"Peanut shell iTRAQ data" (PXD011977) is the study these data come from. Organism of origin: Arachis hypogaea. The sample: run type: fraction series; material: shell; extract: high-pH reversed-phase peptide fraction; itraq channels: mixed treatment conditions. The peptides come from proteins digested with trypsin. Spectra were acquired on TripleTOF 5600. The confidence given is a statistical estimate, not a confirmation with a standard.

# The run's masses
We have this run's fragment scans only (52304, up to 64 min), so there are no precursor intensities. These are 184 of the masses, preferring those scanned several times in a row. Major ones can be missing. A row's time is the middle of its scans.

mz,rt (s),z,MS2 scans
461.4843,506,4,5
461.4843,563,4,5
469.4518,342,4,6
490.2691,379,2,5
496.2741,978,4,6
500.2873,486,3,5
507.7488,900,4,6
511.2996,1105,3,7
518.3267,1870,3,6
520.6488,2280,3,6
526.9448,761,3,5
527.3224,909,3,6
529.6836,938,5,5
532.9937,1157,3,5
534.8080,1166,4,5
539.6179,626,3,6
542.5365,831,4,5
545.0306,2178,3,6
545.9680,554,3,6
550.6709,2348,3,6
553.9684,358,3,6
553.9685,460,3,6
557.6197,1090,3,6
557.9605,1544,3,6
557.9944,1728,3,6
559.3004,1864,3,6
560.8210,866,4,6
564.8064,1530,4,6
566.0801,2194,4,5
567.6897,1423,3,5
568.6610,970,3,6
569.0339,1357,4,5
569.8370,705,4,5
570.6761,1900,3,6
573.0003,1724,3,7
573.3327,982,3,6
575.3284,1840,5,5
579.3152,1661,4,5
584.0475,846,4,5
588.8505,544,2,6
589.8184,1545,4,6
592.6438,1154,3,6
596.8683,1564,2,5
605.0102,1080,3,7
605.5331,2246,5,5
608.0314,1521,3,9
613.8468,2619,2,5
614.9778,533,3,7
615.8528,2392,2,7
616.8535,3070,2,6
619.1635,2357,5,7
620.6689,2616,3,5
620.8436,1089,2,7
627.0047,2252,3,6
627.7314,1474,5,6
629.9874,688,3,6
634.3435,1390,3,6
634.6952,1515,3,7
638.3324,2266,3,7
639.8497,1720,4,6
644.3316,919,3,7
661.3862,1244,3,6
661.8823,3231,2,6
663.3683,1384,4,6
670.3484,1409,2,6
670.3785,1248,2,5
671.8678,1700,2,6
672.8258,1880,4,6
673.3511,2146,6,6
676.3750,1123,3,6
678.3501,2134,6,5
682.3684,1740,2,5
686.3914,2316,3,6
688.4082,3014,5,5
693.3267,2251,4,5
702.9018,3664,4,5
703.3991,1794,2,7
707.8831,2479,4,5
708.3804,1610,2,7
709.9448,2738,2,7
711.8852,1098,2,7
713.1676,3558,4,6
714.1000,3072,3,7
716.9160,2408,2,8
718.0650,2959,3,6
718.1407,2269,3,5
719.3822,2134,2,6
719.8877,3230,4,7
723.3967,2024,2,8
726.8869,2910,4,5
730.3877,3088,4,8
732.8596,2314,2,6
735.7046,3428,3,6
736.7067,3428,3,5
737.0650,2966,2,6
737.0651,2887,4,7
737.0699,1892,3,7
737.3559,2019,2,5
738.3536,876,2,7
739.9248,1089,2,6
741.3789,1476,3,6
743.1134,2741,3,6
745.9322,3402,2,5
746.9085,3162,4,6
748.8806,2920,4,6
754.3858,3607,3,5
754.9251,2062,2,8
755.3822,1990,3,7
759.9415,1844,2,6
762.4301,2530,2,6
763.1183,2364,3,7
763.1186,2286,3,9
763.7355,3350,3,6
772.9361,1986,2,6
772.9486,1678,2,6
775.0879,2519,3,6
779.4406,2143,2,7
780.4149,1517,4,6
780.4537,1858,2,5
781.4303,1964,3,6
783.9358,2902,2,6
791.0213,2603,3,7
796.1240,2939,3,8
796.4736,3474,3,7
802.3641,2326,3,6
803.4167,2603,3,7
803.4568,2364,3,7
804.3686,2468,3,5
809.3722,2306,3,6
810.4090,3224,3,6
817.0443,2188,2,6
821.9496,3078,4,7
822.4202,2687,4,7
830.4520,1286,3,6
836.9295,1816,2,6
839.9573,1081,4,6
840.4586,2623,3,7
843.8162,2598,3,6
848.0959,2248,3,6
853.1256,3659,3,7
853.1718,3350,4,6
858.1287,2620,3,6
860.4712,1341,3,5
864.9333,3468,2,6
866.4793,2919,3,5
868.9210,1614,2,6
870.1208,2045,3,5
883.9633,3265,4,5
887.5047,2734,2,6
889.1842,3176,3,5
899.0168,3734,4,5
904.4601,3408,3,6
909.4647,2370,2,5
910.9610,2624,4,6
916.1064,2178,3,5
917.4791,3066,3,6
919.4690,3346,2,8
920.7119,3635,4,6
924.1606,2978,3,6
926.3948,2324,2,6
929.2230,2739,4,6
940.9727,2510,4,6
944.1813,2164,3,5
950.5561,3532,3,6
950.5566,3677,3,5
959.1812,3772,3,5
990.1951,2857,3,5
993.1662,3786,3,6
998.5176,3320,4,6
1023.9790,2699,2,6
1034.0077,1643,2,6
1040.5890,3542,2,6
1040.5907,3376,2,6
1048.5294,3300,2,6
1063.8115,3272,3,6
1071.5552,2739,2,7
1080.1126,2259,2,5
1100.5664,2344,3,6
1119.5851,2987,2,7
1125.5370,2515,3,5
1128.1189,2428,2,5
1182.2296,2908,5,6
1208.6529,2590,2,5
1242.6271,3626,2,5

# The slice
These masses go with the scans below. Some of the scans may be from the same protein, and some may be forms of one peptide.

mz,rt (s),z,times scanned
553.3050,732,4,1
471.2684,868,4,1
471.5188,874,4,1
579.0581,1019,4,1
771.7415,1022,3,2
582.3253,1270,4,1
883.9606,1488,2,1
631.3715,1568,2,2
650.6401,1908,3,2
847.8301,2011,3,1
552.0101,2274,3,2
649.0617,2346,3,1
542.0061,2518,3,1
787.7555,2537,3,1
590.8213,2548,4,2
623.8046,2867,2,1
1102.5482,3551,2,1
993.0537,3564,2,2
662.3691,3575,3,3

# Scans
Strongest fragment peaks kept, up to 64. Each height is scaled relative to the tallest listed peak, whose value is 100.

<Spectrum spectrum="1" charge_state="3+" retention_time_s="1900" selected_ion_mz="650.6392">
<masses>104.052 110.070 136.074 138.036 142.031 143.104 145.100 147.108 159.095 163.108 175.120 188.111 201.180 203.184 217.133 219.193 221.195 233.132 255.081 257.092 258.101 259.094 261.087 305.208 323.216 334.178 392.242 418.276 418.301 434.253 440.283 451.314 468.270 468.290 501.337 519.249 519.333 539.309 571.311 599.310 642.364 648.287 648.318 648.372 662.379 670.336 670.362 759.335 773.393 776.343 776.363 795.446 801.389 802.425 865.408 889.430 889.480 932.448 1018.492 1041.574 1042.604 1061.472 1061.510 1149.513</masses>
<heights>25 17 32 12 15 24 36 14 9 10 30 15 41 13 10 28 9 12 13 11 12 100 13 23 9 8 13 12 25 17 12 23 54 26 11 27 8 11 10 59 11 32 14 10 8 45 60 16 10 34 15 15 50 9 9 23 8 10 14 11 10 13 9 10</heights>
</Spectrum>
Fragment annotation:
175.120 → y1 +R
865.408 → y8
434.253 → b1 +(+304.21)-E
662.379 → b3 +LD
773.393 → b4-H2O
104.052 → imm. M
136.074 → imm. Y
Best hit: (+304.21)-ELDEYMSSGQSMLR (probable, 90%)
From: Clp R domain-containing protein (Ahy_B04g073190, A0A444ZPW4)

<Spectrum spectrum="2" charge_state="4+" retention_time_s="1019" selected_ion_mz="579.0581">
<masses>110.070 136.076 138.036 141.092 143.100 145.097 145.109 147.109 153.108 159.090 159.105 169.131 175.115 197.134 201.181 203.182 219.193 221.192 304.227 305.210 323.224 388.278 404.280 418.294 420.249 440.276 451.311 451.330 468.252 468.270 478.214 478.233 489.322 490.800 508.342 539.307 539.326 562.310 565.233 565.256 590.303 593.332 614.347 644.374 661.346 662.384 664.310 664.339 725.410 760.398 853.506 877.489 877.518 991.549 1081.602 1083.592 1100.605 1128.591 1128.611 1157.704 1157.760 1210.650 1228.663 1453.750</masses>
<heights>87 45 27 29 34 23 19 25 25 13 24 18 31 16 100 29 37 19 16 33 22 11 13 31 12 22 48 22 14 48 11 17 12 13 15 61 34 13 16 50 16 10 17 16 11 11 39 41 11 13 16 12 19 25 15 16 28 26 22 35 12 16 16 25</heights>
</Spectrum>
Fragment annotation:
478.233 → y4
565.256 → y5 +S
664.339 → y6 +V
468.270 → b1 +(+304.21)-Y
539.307 → b2 +A
877.518 → b5 +PLQ
991.549 → b6 +N
1128.611 → b7 +H
614.347 → b8^2 +V
1453.750 → b10 +PE
1210.650 → b8-NH3
440.276 → a1
590.303 → internal-PLQNH
110.070 → imm. H
136.076 → imm. Y
305.210 → tag ion
Best hit: (+304.21)-YAPLQNHVPEPVVSSTDR (secure, 99%)
From: Cupin type-2 domain-containing protein (Ahy_B01g053506, A0A445ARW1)

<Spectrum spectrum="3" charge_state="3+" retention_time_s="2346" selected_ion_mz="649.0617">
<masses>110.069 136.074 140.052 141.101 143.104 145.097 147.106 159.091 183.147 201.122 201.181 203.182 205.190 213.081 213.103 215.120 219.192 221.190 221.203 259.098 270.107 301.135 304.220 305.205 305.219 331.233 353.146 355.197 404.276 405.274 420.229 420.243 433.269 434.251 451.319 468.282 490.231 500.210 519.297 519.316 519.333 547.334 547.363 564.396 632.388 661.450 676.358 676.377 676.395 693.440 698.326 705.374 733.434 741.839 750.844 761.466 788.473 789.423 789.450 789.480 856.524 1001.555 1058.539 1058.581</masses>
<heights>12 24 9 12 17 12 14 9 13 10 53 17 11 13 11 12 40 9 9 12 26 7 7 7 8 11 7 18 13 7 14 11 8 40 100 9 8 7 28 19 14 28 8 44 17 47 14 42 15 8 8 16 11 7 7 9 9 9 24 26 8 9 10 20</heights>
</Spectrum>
Fragment annotation:
451.319 → y1 +K(+304.21)
564.396 → y2 +L
661.450 → y3 +P
331.233 → y3^2
434.251 → b1 +(+304.21)-E
547.334 → b2 +I
676.377 → b3 +E
789.480 → b4 +L
1001.555 → b6 +PN(+0.98)
1058.581 → b7 +G
761.466 → a4
270.107 → internal-PN(+0.98)G
Best hit: (+304.21)-EIELPN(+0.98)GLLPLK(+304.21) (probable, 95%)
From: DUF538 family protein (Ahy_A06g027303, A0A445CN73)

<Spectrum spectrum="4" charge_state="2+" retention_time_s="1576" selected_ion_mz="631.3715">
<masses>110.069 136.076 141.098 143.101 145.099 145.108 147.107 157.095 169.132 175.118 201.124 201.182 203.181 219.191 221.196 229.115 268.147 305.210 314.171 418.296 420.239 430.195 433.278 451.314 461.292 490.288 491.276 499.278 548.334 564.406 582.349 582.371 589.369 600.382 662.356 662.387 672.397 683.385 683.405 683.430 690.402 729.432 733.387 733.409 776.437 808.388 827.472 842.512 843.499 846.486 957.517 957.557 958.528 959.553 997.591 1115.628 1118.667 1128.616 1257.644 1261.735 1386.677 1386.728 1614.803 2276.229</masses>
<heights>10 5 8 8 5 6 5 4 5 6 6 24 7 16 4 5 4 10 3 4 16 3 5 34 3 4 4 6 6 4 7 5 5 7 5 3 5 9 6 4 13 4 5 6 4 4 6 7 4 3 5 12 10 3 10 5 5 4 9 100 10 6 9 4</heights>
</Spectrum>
Fragment annotation:
175.118 → y1 +R
600.382 → y5
729.432 → y6 +E
842.512 → y7 +L
420.239 → b1 +(+304.21)-D
662.356 → b3 +LE
733.409 → b4 +A
846.486 → b5 +L
959.553 → b6 +I
1261.735 → parent
305.210 → tag ion
Best hit: (+304.21)-DLEALIQR (probable, 90%)
From: Clp R domain-containing protein (Ahy_B04g073190, A0A444ZPW4)

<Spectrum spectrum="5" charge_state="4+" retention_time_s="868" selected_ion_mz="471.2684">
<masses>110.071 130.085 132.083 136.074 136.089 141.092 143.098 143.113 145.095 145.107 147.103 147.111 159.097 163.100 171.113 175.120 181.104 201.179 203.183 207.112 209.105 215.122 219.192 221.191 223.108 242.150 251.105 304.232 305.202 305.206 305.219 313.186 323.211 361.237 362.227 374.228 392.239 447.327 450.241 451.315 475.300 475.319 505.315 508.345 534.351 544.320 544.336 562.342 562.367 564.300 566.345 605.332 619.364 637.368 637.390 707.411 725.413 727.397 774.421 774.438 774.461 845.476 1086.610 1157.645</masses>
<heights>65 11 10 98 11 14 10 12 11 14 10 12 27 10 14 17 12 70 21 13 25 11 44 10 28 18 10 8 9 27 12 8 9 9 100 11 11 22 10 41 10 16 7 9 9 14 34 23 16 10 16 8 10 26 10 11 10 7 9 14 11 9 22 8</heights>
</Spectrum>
Fragment annotation:
451.315 → y1 +K(+304.21)
566.345 → y2 +D
637.390 → y3 +A
774.438 → y4 +H
845.476 → y5 +A
1086.610 → y8 +AVA
1157.645 → y9 +A
362.227 → b1 +(+304.21)-G
475.319 → b2 +I
562.342 → b3 +S
725.413 → b4 +Y
619.364 → y3-H2O
450.241 → y6-NH3^2
544.336 → b3-H2O
707.411 → b4-H2O
447.327 → a2
534.351 → a3
171.113 → internal-AV
242.150 → internal-AAV
313.186 → internal-AAVA
110.071 → imm. H
136.074 → imm. Y
Best hit: (+304.21)-GISYAAVAAHADK(+304.21) (secure, 99%)
From: Protein VACUOLELESS1 (Ahy_B10g101447, A0A444WZQ0)

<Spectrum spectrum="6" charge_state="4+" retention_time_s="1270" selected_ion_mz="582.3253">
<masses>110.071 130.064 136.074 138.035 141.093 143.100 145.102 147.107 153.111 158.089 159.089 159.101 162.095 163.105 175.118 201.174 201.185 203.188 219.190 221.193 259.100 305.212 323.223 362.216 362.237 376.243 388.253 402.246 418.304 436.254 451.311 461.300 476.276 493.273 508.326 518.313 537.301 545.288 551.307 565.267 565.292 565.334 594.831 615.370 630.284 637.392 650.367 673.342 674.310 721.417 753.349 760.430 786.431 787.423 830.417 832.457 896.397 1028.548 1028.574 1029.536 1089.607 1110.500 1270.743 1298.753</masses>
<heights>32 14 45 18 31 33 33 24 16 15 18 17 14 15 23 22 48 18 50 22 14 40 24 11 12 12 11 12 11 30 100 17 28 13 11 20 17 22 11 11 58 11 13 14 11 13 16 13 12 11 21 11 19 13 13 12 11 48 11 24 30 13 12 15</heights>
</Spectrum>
Fragment annotation:
175.118 → y1 +R
402.246 → y3 +IN
1028.548 → y9
436.254 → b1 +(+304.21)-M
565.292 → b2 +E
1298.753 → b6
537.301 → a2
305.212 → tag ion
Best hit: (+304.21)-MEITSK(+304.21)PTALDEINR (probable, 90%)
From: Clp R domain-containing protein (Ahy_B04g073190, A0A444ZPW4)

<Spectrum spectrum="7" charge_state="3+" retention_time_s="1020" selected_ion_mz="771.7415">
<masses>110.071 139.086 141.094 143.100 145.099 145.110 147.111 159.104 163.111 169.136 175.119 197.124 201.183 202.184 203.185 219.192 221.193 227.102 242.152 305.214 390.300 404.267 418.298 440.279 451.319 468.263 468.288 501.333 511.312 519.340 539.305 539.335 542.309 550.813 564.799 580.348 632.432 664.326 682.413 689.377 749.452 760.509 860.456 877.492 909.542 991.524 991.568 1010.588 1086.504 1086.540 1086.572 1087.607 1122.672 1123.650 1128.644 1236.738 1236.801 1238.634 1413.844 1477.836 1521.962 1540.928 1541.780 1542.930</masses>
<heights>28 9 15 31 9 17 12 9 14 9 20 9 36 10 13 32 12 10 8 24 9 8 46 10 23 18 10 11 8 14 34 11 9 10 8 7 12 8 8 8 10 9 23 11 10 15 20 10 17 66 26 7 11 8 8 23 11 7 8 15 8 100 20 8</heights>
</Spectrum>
The same neutral mass as scan 2, in a different charge state and at about the same time. The peaks in common include scan 2's b2, b6 and y6.
Fragment annotation:
175.119 → y1 +R
664.326 → y6
860.456 → y8 +PV
1086.540 → y10 +PE
539.305 → b2 +(+304.21)-YA
749.452 → b4 +PL
877.492 → b5 +Q
991.568 → b6 +N
564.799 → b7^2 +H
440.279 → a1
511.312 → a2
689.377 → internal-PLQNHV
110.071 → imm. H
305.214 → tag ion
Best hit: (+304.21)-YAPLQNHVPEPVVSSTDR (secure, 99%)
From: Cupin type-2 domain-containing protein (Ahy_B01g053506, A0A445ARW1)

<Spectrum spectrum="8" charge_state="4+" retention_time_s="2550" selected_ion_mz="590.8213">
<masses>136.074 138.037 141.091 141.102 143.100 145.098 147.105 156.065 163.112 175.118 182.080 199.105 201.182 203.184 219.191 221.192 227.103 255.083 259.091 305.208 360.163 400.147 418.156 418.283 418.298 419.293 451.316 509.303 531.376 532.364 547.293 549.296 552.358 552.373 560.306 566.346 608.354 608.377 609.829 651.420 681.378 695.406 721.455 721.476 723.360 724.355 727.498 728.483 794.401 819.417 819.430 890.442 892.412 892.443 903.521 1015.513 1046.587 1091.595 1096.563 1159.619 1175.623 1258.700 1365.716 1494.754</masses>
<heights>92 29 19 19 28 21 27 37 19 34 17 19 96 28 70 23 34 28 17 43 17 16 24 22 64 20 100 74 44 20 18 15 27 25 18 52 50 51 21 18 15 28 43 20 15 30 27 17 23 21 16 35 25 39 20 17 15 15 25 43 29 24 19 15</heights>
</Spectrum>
Fragment annotation:
451.316 → y1 +K(+304.21)
566.346 → y2 +D
681.378 → y3 +D
1015.513 → y6 +GNY
509.303 → b2 +(+304.21)-FG
608.377 → b3 +V
721.455 → b4 +L
136.074 → imm. Y
Best hit: (+304.21)-FGVLAPEVLDGNYDDK(+304.21) (probable, 90%)
From: Uncharacterized protein (Ahy_Scaffold9g108574, A0A444WN32)

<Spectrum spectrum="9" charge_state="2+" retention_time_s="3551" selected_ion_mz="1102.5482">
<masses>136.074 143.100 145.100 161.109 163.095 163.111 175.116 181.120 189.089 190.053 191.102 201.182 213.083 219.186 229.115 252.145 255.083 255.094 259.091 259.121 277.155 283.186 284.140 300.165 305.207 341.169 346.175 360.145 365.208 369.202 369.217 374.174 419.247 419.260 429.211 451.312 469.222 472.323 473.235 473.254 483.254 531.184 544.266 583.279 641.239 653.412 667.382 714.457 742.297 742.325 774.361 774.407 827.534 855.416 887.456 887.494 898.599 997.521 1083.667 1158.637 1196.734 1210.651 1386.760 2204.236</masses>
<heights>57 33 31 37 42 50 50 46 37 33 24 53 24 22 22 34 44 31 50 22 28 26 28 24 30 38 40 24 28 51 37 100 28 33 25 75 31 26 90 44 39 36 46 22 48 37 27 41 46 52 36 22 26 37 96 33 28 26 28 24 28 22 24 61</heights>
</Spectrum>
Fragment annotation:
175.116 → y1 +R
472.323 → y4 +AIL
827.534 → y7 +LIE
1196.734 → y11
190.053 → b1 +(+42.01)-M(+15.99)
Best hit: (+42.01)-M(+15.99)ETEEENSLNAALIEAILR (probable, 90%)
From: Transmembrane protein (Ahy_B07g087629, A0A444YCL1)

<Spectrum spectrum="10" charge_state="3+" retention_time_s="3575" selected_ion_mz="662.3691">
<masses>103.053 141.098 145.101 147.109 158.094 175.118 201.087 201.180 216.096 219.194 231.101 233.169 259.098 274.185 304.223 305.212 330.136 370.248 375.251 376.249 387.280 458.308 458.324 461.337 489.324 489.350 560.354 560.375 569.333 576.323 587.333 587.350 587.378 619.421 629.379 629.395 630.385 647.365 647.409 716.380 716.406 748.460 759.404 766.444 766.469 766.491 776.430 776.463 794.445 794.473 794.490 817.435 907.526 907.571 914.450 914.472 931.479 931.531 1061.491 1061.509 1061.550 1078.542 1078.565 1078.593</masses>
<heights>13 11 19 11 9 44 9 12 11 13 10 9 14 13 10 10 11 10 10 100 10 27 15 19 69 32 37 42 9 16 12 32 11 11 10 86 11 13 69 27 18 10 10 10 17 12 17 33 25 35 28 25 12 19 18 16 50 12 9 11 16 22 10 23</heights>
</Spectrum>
Fragment annotation:
175.118 → y1 +R
274.185 → y2 +V
458.308 → y4 +AL
587.350 → y5 +E
716.406 → y6 +E
817.435 → y7 +T
931.479 → y8 +N
1078.542 → y9 +F
376.249 → b1 +(+304.21)-A
489.324 → b2 +L
560.375 → b3 +A
647.409 → b4 +S
794.473 → b5 +F
907.571 → b6 +L
158.094 → y1-NH3
370.248 → y3-NH3
569.333 → y5-H2O
914.450 → y8-NH3
1061.509 → y9-NH3
629.395 → b4-H2O
776.463 → b5-H2O
461.337 → a2
201.087 → internal-EA
216.096 → internal-NT
305.212 → tag ion
Best hit: (+304.21)-ALASFLFNTEEALVR (secure, 99%)
From: a variant or close relative of Clp R domain-containing protein (Ahy_B04g073190, A0A444ZPW4)

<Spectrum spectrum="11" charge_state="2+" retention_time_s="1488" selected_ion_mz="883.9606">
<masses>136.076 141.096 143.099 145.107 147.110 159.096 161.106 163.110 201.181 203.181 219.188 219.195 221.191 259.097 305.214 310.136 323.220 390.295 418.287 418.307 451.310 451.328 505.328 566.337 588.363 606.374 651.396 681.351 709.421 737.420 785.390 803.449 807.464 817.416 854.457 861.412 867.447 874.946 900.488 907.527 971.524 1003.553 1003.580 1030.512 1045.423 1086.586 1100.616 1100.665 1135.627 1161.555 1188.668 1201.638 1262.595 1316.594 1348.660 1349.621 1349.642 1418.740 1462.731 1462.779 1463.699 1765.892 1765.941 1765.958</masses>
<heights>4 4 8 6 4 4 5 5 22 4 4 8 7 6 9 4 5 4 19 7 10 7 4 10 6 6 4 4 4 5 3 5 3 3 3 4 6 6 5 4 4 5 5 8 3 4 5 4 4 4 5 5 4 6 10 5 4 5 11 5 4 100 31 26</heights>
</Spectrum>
Fragment annotation:
451.310 → y1 +K(+304.21)
566.337 → y2 +D
867.447 → y4 +WD
1030.512 → y5 +Y
1161.555 → y6 +M
1262.595 → y7 +T
1349.642 → y8 +S
505.328 → b2 +(+304.21)-IS
606.374 → b3 +T
737.420 → b4 +M
900.488 → b5 +Y
1316.594 → b8 +WDD
588.363 → b3-H2O
390.295 → a1
709.421 → a4
874.946 → parent-H2O^2
136.076 → imm. Y
305.214 → tag ion
Best hit: (+304.21)-ISTMYWDDK(+304.21) (secure, 99%)
From: Uncharacterized protein (Ahy_Scaffold9g108574, A0A444WN32)

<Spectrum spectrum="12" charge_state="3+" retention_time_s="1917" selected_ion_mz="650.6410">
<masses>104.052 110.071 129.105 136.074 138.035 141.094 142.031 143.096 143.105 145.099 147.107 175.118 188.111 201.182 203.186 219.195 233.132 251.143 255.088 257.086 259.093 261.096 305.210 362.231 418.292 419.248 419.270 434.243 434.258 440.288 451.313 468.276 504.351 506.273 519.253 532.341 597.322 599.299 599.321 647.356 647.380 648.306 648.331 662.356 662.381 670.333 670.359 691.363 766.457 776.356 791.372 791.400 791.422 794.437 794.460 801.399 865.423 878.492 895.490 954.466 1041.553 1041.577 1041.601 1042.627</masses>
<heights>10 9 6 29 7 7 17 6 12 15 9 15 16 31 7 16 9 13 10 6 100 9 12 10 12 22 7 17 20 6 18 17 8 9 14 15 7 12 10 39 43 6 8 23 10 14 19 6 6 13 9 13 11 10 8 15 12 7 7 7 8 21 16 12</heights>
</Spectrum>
Same precursor as scan 1 and at about the same time. Shared peaks include that scan's b1, y1 and y8.
Fragment annotation:
175.118 → y1 +R
419.248 → y3 +ML
506.273 → y4 +S
691.363 → y6 +GQ
865.423 → y8 +SS
434.258 → b1 +(+304.21)-E
662.356 → b3 +LD
791.400 → b4 +E
954.466 → b5 +Y
104.052 → imm. M
136.074 → imm. Y
305.210 → tag ion
Best hit: (+304.21)-ELDEYMSSGQSMLR (secure, 99%)
From: Clp R domain-containing protein (Ahy_B04g073190, A0A444ZPW4)

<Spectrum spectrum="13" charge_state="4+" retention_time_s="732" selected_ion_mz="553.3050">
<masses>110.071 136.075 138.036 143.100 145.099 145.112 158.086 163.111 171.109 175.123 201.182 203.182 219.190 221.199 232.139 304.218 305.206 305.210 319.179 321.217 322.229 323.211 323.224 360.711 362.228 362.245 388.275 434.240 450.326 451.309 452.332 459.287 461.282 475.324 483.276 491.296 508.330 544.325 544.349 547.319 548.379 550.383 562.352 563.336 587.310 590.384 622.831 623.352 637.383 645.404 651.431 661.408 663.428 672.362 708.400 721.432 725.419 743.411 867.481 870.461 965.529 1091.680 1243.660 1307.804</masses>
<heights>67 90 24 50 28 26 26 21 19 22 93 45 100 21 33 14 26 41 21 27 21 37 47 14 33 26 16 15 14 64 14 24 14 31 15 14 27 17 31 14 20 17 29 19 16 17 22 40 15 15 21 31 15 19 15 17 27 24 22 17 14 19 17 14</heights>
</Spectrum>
Against scan 5, this peptide measures about 328.15 Da heavier. Recurring here: scan 5's b1, b2, b3 and b4. Shifted by that mass: that scan's y3 to 965.529 (y6 here).
Fragment annotation:
232.139 → y2 +GR
965.529 → y6
483.276 → y6^2
587.310 → y8^2 +AH
622.831 → y9^2 +A
672.362 → y10^2 +V
743.411 → y12^2 +AA
362.228 → b1 +(+304.21)-G
475.324 → b2 +I
562.352 → b3 +S
725.419 → b4 +Y
867.481 → b6 +AA
623.352 → b10^2
544.349 → b3-H2O
110.071 → imm. H
136.075 → imm. Y
305.210 → tag ion
Best hit: (+304.21)-GISYAAVAAHADK(+304.21)N(+0.98)GR (probable, 95%)
From: Protein VACUOLELESS1 (Ahy_B10g101447, A0A444WZQ0)

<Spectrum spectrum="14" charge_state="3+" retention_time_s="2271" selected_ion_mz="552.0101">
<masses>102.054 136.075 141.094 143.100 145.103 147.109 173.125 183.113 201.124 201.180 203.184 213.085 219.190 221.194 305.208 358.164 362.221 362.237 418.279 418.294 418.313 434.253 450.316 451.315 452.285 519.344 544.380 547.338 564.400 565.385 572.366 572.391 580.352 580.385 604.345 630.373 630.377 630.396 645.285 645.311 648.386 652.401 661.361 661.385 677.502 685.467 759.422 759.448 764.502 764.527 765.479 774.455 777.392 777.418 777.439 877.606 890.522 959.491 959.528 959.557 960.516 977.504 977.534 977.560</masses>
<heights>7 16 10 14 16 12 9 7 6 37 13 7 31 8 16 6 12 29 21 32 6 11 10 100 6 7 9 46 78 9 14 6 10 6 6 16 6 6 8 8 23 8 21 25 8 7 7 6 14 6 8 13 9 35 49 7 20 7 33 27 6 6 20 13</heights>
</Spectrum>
Fragment annotation:
451.315 → y1 +K(+304.21)
564.400 → y2 +L
764.527 → y4 +SL
877.606 → y5 +L
418.294 → b1 +(+304.21)-L
547.338 → b2 +E
648.386 → b3 +T
777.439 → b4 +E
890.522 → b5 +L
977.534 → b6 +S
630.377 → b3-H2O
759.422 → b4-H2O
959.528 → b6-H2O
519.344 → a2
183.113 → internal-LS-H2O
201.124 → internal-LS
102.054 → imm. E
Best hit: (+304.21)-LETELSLLK(+304.21) (secure, 99%)
From: Clp R domain-containing protein (Ahy_B04g073190, A0A444ZPW4)

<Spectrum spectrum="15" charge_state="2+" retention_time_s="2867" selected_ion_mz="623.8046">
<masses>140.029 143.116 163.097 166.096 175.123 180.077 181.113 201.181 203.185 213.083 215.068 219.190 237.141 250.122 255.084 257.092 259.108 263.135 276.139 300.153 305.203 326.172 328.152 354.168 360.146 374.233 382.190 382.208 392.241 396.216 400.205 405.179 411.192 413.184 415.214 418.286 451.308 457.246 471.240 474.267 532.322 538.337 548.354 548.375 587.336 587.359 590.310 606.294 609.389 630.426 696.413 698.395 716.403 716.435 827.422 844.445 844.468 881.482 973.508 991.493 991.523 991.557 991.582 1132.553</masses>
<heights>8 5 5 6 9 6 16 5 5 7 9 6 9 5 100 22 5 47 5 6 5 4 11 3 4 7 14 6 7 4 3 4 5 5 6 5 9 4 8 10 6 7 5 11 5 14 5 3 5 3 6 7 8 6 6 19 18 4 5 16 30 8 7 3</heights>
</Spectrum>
Fragment annotation: no assignments
Best hit: no reliable match

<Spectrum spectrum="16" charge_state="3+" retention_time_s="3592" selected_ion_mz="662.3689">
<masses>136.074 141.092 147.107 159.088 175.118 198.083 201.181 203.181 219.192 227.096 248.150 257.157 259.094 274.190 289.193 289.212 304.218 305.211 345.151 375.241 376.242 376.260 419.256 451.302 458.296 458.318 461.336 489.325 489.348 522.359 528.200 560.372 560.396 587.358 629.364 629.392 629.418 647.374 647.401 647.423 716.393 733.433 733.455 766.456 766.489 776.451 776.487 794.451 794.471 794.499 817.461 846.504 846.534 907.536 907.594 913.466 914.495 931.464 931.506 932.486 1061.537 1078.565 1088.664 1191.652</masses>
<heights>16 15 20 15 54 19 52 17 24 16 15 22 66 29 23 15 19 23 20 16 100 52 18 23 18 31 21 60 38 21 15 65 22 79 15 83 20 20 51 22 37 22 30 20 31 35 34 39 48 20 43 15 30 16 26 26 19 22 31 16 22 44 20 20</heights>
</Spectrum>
The same precursor as scan 10 and at about the same time. Shared peaks include that scan's b3, b4, b5, y1, y2, y5, y6 and y9.
Fragment annotation:
175.118 → y1 +R
274.190 → y2 +V
587.358 → y5 +EAL
716.393 → y6 +E
1078.565 → y9 +FNT
1191.652 → y10 +L
489.325 → b2 +(+304.21)-AL
560.372 → b3 +A
647.401 → b4 +S
794.471 → b5 +F
257.157 → y2-NH3
913.466 → y8-H2O
1061.537 → y9-NH3
629.392 → b4-H2O
776.451 → b5-H2O
461.336 → a2
305.211 → tag ion
Best hit: (+304.21)-ALASFLFNTEEALVR (secure, 99%)
From: a variant or close relative of Clp R domain-containing protein (Ahy_B04g073190, A0A444ZPW4)

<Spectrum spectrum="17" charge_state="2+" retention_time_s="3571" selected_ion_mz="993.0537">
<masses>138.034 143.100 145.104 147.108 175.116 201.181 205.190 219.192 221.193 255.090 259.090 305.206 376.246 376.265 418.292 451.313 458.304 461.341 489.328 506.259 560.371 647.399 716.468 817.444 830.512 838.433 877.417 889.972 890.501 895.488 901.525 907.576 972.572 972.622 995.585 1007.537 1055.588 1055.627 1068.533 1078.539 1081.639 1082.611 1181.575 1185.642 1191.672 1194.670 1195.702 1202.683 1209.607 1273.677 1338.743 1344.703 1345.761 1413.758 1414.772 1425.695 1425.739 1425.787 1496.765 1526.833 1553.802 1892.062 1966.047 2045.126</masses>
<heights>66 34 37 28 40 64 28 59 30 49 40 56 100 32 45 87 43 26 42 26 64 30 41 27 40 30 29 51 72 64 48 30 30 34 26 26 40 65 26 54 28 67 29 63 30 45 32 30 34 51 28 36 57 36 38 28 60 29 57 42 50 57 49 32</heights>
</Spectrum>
The same neutral mass as scan 10, in a different charge state and at about the same time. Shared peaks include that scan's b1, b2, b3, b4, y1, y4, y7 and y9.
Fragment annotation:
175.116 → y1 +R
458.304 → y4 +ALV
817.444 → y7 +TEE
1078.539 → y9 +FN
1425.739 → y12 +SFL
1496.765 → y13 +A
376.246 → b1 +(+304.21)-A
489.328 → b2 +L
560.371 → b3 +A
647.399 → b4 +S
461.341 → a2
Best hit: (+304.21)-ALASFLFNTEEALVR (secure, 99%)
From: a variant or close relative of Clp R domain-containing protein (Ahy_B04g073190, A0A444ZPW4)

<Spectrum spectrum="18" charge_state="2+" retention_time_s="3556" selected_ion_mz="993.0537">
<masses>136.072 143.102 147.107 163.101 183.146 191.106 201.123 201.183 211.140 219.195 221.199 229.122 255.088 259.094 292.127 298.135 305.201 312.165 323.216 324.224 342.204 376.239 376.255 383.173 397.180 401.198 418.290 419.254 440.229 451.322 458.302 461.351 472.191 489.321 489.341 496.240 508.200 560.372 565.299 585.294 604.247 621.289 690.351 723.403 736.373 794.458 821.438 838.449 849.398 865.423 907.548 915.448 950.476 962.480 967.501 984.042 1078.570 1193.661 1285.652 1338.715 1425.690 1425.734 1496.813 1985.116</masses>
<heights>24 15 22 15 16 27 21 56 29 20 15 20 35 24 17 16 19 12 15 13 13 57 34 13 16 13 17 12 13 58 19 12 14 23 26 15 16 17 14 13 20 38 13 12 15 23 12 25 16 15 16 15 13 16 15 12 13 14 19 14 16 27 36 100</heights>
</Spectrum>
The same precursor as scan 17 and at about the same time. The peaks in common include that scan's b1, b2, b3, y4 and y12.
Fragment annotation:
458.302 → y4
1078.570 → y9
1338.715 → y11 +FL
1425.734 → y12 +S
376.255 → b1 +(+304.21)-A
489.341 → b2 +L
560.372 → b3 +A
794.458 → b5 +SF
907.548 → b6 +L
984.042 → parent-H2O^2
1985.116 → parent
Best hit: (+304.21)-ALASFLFNTEEALVR (probable, 90%)
From: a variant or close relative of Clp R domain-containing protein (Ahy_B04g073190, A0A444ZPW4)

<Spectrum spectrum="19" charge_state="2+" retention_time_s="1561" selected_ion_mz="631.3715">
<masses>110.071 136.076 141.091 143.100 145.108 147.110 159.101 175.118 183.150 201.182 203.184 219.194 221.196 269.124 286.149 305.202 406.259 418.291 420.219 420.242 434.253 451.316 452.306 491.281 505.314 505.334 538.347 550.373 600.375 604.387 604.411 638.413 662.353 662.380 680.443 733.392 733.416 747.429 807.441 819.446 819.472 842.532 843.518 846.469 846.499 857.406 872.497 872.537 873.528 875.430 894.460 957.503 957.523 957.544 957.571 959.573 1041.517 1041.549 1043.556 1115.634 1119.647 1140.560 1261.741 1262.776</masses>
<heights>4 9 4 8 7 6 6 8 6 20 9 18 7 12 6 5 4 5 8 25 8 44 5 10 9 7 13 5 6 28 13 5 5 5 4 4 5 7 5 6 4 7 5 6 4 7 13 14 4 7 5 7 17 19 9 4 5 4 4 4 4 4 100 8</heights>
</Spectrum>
The same precursor as scan 4 and at about the same time. Recurring here: that scan's b1, b4, b5, b6, y1 and y5.
Fragment annotation:
175.118 → y1 +R
600.375 → y5
420.242 → b1 +(+304.21)-D
733.392 → b4 +LEA
846.499 → b5 +L
959.573 → b6 +I
286.149 → y2-NH3
505.334 → a2
1261.741 → parent
Best hit: (+304.21)-DLEALIQR (probable, 90%)
From: Clp R domain-containing protein (Ahy_B04g073190, A0A444ZPW4)

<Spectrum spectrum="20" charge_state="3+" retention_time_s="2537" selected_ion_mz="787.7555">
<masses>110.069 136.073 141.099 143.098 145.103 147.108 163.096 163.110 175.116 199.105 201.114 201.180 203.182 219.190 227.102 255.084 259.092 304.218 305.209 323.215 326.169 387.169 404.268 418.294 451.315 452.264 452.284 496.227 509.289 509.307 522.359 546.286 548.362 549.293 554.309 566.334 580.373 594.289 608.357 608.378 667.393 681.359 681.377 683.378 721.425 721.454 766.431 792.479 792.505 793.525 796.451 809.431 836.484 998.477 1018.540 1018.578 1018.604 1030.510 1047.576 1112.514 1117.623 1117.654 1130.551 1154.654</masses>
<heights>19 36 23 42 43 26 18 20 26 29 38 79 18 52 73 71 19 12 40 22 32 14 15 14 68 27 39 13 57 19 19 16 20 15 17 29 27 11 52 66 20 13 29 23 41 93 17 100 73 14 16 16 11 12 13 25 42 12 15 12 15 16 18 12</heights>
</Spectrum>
Fragment annotation:
451.315 → y1 +K(+304.21)
566.334 → y2 +D
681.377 → y3 +D
452.284 → b1 +(+304.21)-F
509.307 → b2 +G
608.378 → b3 +V
721.454 → b4 +L
792.479 → b5 +A
1018.578 → b7 +PE
1117.654 → b8 +V
998.477 → y6-NH3
1112.514 → y7-H2O
580.373 → a3
326.169 → internal-PEV
Best hit: (+304.21)-FGVLAPEVLDGNYDDK(+304.21) via the M+1 peak (secure, 98%)
From: Uncharacterized protein (Ahy_Scaffold9g108574, A0A444WN32)

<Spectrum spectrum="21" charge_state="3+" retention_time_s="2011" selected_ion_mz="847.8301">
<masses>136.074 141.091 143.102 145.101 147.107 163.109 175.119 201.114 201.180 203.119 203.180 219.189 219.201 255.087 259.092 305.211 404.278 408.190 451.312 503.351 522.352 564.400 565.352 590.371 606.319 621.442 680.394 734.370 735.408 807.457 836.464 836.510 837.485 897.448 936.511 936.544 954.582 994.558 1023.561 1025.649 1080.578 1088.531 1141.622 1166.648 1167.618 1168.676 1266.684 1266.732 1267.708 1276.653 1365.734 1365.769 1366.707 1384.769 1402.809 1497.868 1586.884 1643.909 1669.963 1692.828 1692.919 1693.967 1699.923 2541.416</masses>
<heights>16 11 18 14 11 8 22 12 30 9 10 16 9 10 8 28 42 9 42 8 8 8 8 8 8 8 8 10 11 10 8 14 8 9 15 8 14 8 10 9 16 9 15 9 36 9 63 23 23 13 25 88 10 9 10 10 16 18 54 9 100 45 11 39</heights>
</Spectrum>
Fragment annotation:
451.312 → y1 +K(+304.21)
522.352 → y2 +A
954.582 → y6
1025.649 → y7 +A
565.352 → b4^2
1402.809 → b6 +WS
1586.884 → b8 +IA
1643.909 → b9 +G
1384.769 → b6-H2O
1497.868 → b7-H2O
136.074 → imm. Y
305.211 → tag ion
Best hit: (+304.21)-K(+304.21)YQTWSIAGYLVAK(+304.21) via the M+1 peak (uncertain, 45%) or something else (uncertain, 55%)
From: Alkaline/neutral invertase (DS421_19g666290, A0A6B9VFP4), if the peptide is right

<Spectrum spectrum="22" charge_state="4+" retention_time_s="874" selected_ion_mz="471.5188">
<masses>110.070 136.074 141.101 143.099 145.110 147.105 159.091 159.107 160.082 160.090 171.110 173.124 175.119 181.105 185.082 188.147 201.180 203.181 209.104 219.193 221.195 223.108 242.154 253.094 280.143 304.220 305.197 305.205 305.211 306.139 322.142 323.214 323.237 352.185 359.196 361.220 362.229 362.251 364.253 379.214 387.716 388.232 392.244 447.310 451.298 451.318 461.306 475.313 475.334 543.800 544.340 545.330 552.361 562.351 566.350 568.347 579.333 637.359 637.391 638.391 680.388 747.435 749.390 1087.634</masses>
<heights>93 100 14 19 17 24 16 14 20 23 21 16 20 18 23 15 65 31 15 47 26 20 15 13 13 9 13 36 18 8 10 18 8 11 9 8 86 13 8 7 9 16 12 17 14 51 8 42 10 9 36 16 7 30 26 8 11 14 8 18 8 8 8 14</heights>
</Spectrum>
Fragment annotation:
451.318 → y1 +K(+304.21)
566.350 → y2 +D
637.391 → y3 +A
579.333 → y9^2
362.229 → b1 +(+304.21)-G
475.313 → b2 +I
562.351 → b3 +S
379.214 → y4-NH3^2
544.340 → b3-H2O
280.143 → internal-AAH
322.142 → internal-SYA
110.070 → imm. H
136.074 → imm. Y
305.211 → tag ion
638.391 → y3 M+1
Best hit: (+304.21)-GISYAAVAAHADK(+304.21) via the M+1 peak (secure, 99%)
From: Protein VACUOLELESS1 (Ahy_B10g101447, A0A444WZQ0)

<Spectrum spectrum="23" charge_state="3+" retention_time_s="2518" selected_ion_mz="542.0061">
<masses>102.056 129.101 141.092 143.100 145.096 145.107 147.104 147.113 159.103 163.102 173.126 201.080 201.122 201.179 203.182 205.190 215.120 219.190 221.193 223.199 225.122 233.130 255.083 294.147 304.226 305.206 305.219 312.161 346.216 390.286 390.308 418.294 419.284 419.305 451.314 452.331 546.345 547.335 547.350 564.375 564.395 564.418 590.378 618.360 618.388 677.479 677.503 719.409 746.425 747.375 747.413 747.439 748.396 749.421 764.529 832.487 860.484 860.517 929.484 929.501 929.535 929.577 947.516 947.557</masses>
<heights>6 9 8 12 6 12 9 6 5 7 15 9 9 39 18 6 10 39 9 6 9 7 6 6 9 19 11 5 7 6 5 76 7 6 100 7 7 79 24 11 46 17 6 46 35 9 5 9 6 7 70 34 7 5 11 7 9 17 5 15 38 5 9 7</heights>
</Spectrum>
Fragment annotation:
451.314 → y1 +K(+304.21)
564.395 → y2 +L
677.479 → y3 +L
418.294 → b1 +(+304.21)-L
547.335 → b2 +E
618.360 → b3 +A
747.413 → b4 +E
860.484 → b5 +L
947.516 → b6 +S
929.535 → b6-H2O
590.378 → a3
173.126 → internal-LS-CO
201.122 → internal-LS
102.056 → imm. E
Best hit: (+304.21)-LEAELSLLK(+304.21) (secure, 98%)
From: a variant or close relative of Clp R domain-containing protein (Ahy_B04g073190, A0A444ZPW4)

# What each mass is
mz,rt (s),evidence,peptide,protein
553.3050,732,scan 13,(+304.21)-GISYAAVAAHADK(+304.21)N(+0.98)GR,Protein VACUOLELESS1 (A0A444WZQ0)
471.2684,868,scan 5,(+304.21)-GISYAAVAAHADK(+304.21),Protein VACUOLELESS1 (A0A444WZQ0)
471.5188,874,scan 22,(+304.21)-GISYAAVAAHADK(+304.21) via the M+1 peak,Protein VACUOLELESS1 (A0A444WZQ0)
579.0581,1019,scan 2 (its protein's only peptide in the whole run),(+304.21)-YAPLQNHVPEPVVSSTDR,Cupin type-2 domain-containing protein (A0A445ARW1) (rests on one peptide)
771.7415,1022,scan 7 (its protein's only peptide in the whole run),(+304.21)-YAPLQNHVPEPVVSSTDR,Cupin type-2 domain-containing protein (A0A445ARW1) (rests on one peptide)
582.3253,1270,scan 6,(+304.21)-MEITSK(+304.21)PTALDEINR,Clp R domain-containing protein (A0A444ZPW4)
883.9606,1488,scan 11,(+304.21)-ISTMYWDDK(+304.21),Uncharacterized protein (A0A444WN32)
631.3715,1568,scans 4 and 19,(+304.21)-DLEALIQR,Clp R domain-containing protein (A0A444ZPW4)
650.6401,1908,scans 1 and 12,(+304.21)-ELDEYMSSGQSMLR,Clp R domain-containing protein (A0A444ZPW4)
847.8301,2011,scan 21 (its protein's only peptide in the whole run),(+304.21)-K(+304.21)YQTWSIAGYLVAK(+304.21) via the M+1 peak (only a guess),"Alkaline/neutral invertase (A0A6B9VFP4), if the peptide is right (rests on one peptide)"
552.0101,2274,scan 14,(+304.21)-LETELSLLK(+304.21),Clp R domain-containing protein (A0A444ZPW4)
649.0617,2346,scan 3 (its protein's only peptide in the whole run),(+304.21)-EIELPN(+0.98)GLLPLK(+304.21),DUF538 family protein (A0A445CN73) (rests on one peptide)
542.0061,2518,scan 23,(+304.21)-LEAELSLLK(+304.21),a variant or close relative of Clp R domain-containing protein (A0A444ZPW4)
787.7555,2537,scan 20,(+304.21)-FGVLAPEVLDGNYDDK(+304.21) via the M+1 peak,Uncharacterized protein (A0A444WN32)
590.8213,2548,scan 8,(+304.21)-FGVLAPEVLDGNYDDK(+304.21),Uncharacterized protein (A0A444WN32)
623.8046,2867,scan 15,unassigned,-
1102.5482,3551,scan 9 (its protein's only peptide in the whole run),(+42.01)-M(+15.99)ETEEENSLNAALIEAILR,Transmembrane protein (A0A444YCL1) (rests on one peptide)
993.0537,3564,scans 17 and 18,(+304.21)-ALASFLFNTEEALVR,a variant or close relative of Clp R domain-containing protein (A0A444ZPW4)
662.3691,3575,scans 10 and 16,(+304.21)-ALASFLFNTEEALVR,a variant or close relative of Clp R domain-containing protein (A0A444ZPW4)

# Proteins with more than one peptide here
- Scans 1, 4, 6, 10, 12, 14, 16, 17, 18, 19 and 23: 6 peptides of Clp R domain-containing protein (Ahy_B04g073190, A0A444ZPW4) or of its close relatives.
- Scans 5, 13 and 22: 2 peptides of Protein VACUOLELESS1 (Ahy_B10g101447, A0A444WZQ0). These scans cover residues 509-524 of its 845 residues.
- Scans 8, 11 and 20: 2 peptides of Uncharacterized protein (Ahy_Scaffold9g108574, A0A444WN32). These scans cover residues 680-695 and 1445-1453 of its 1530 residues.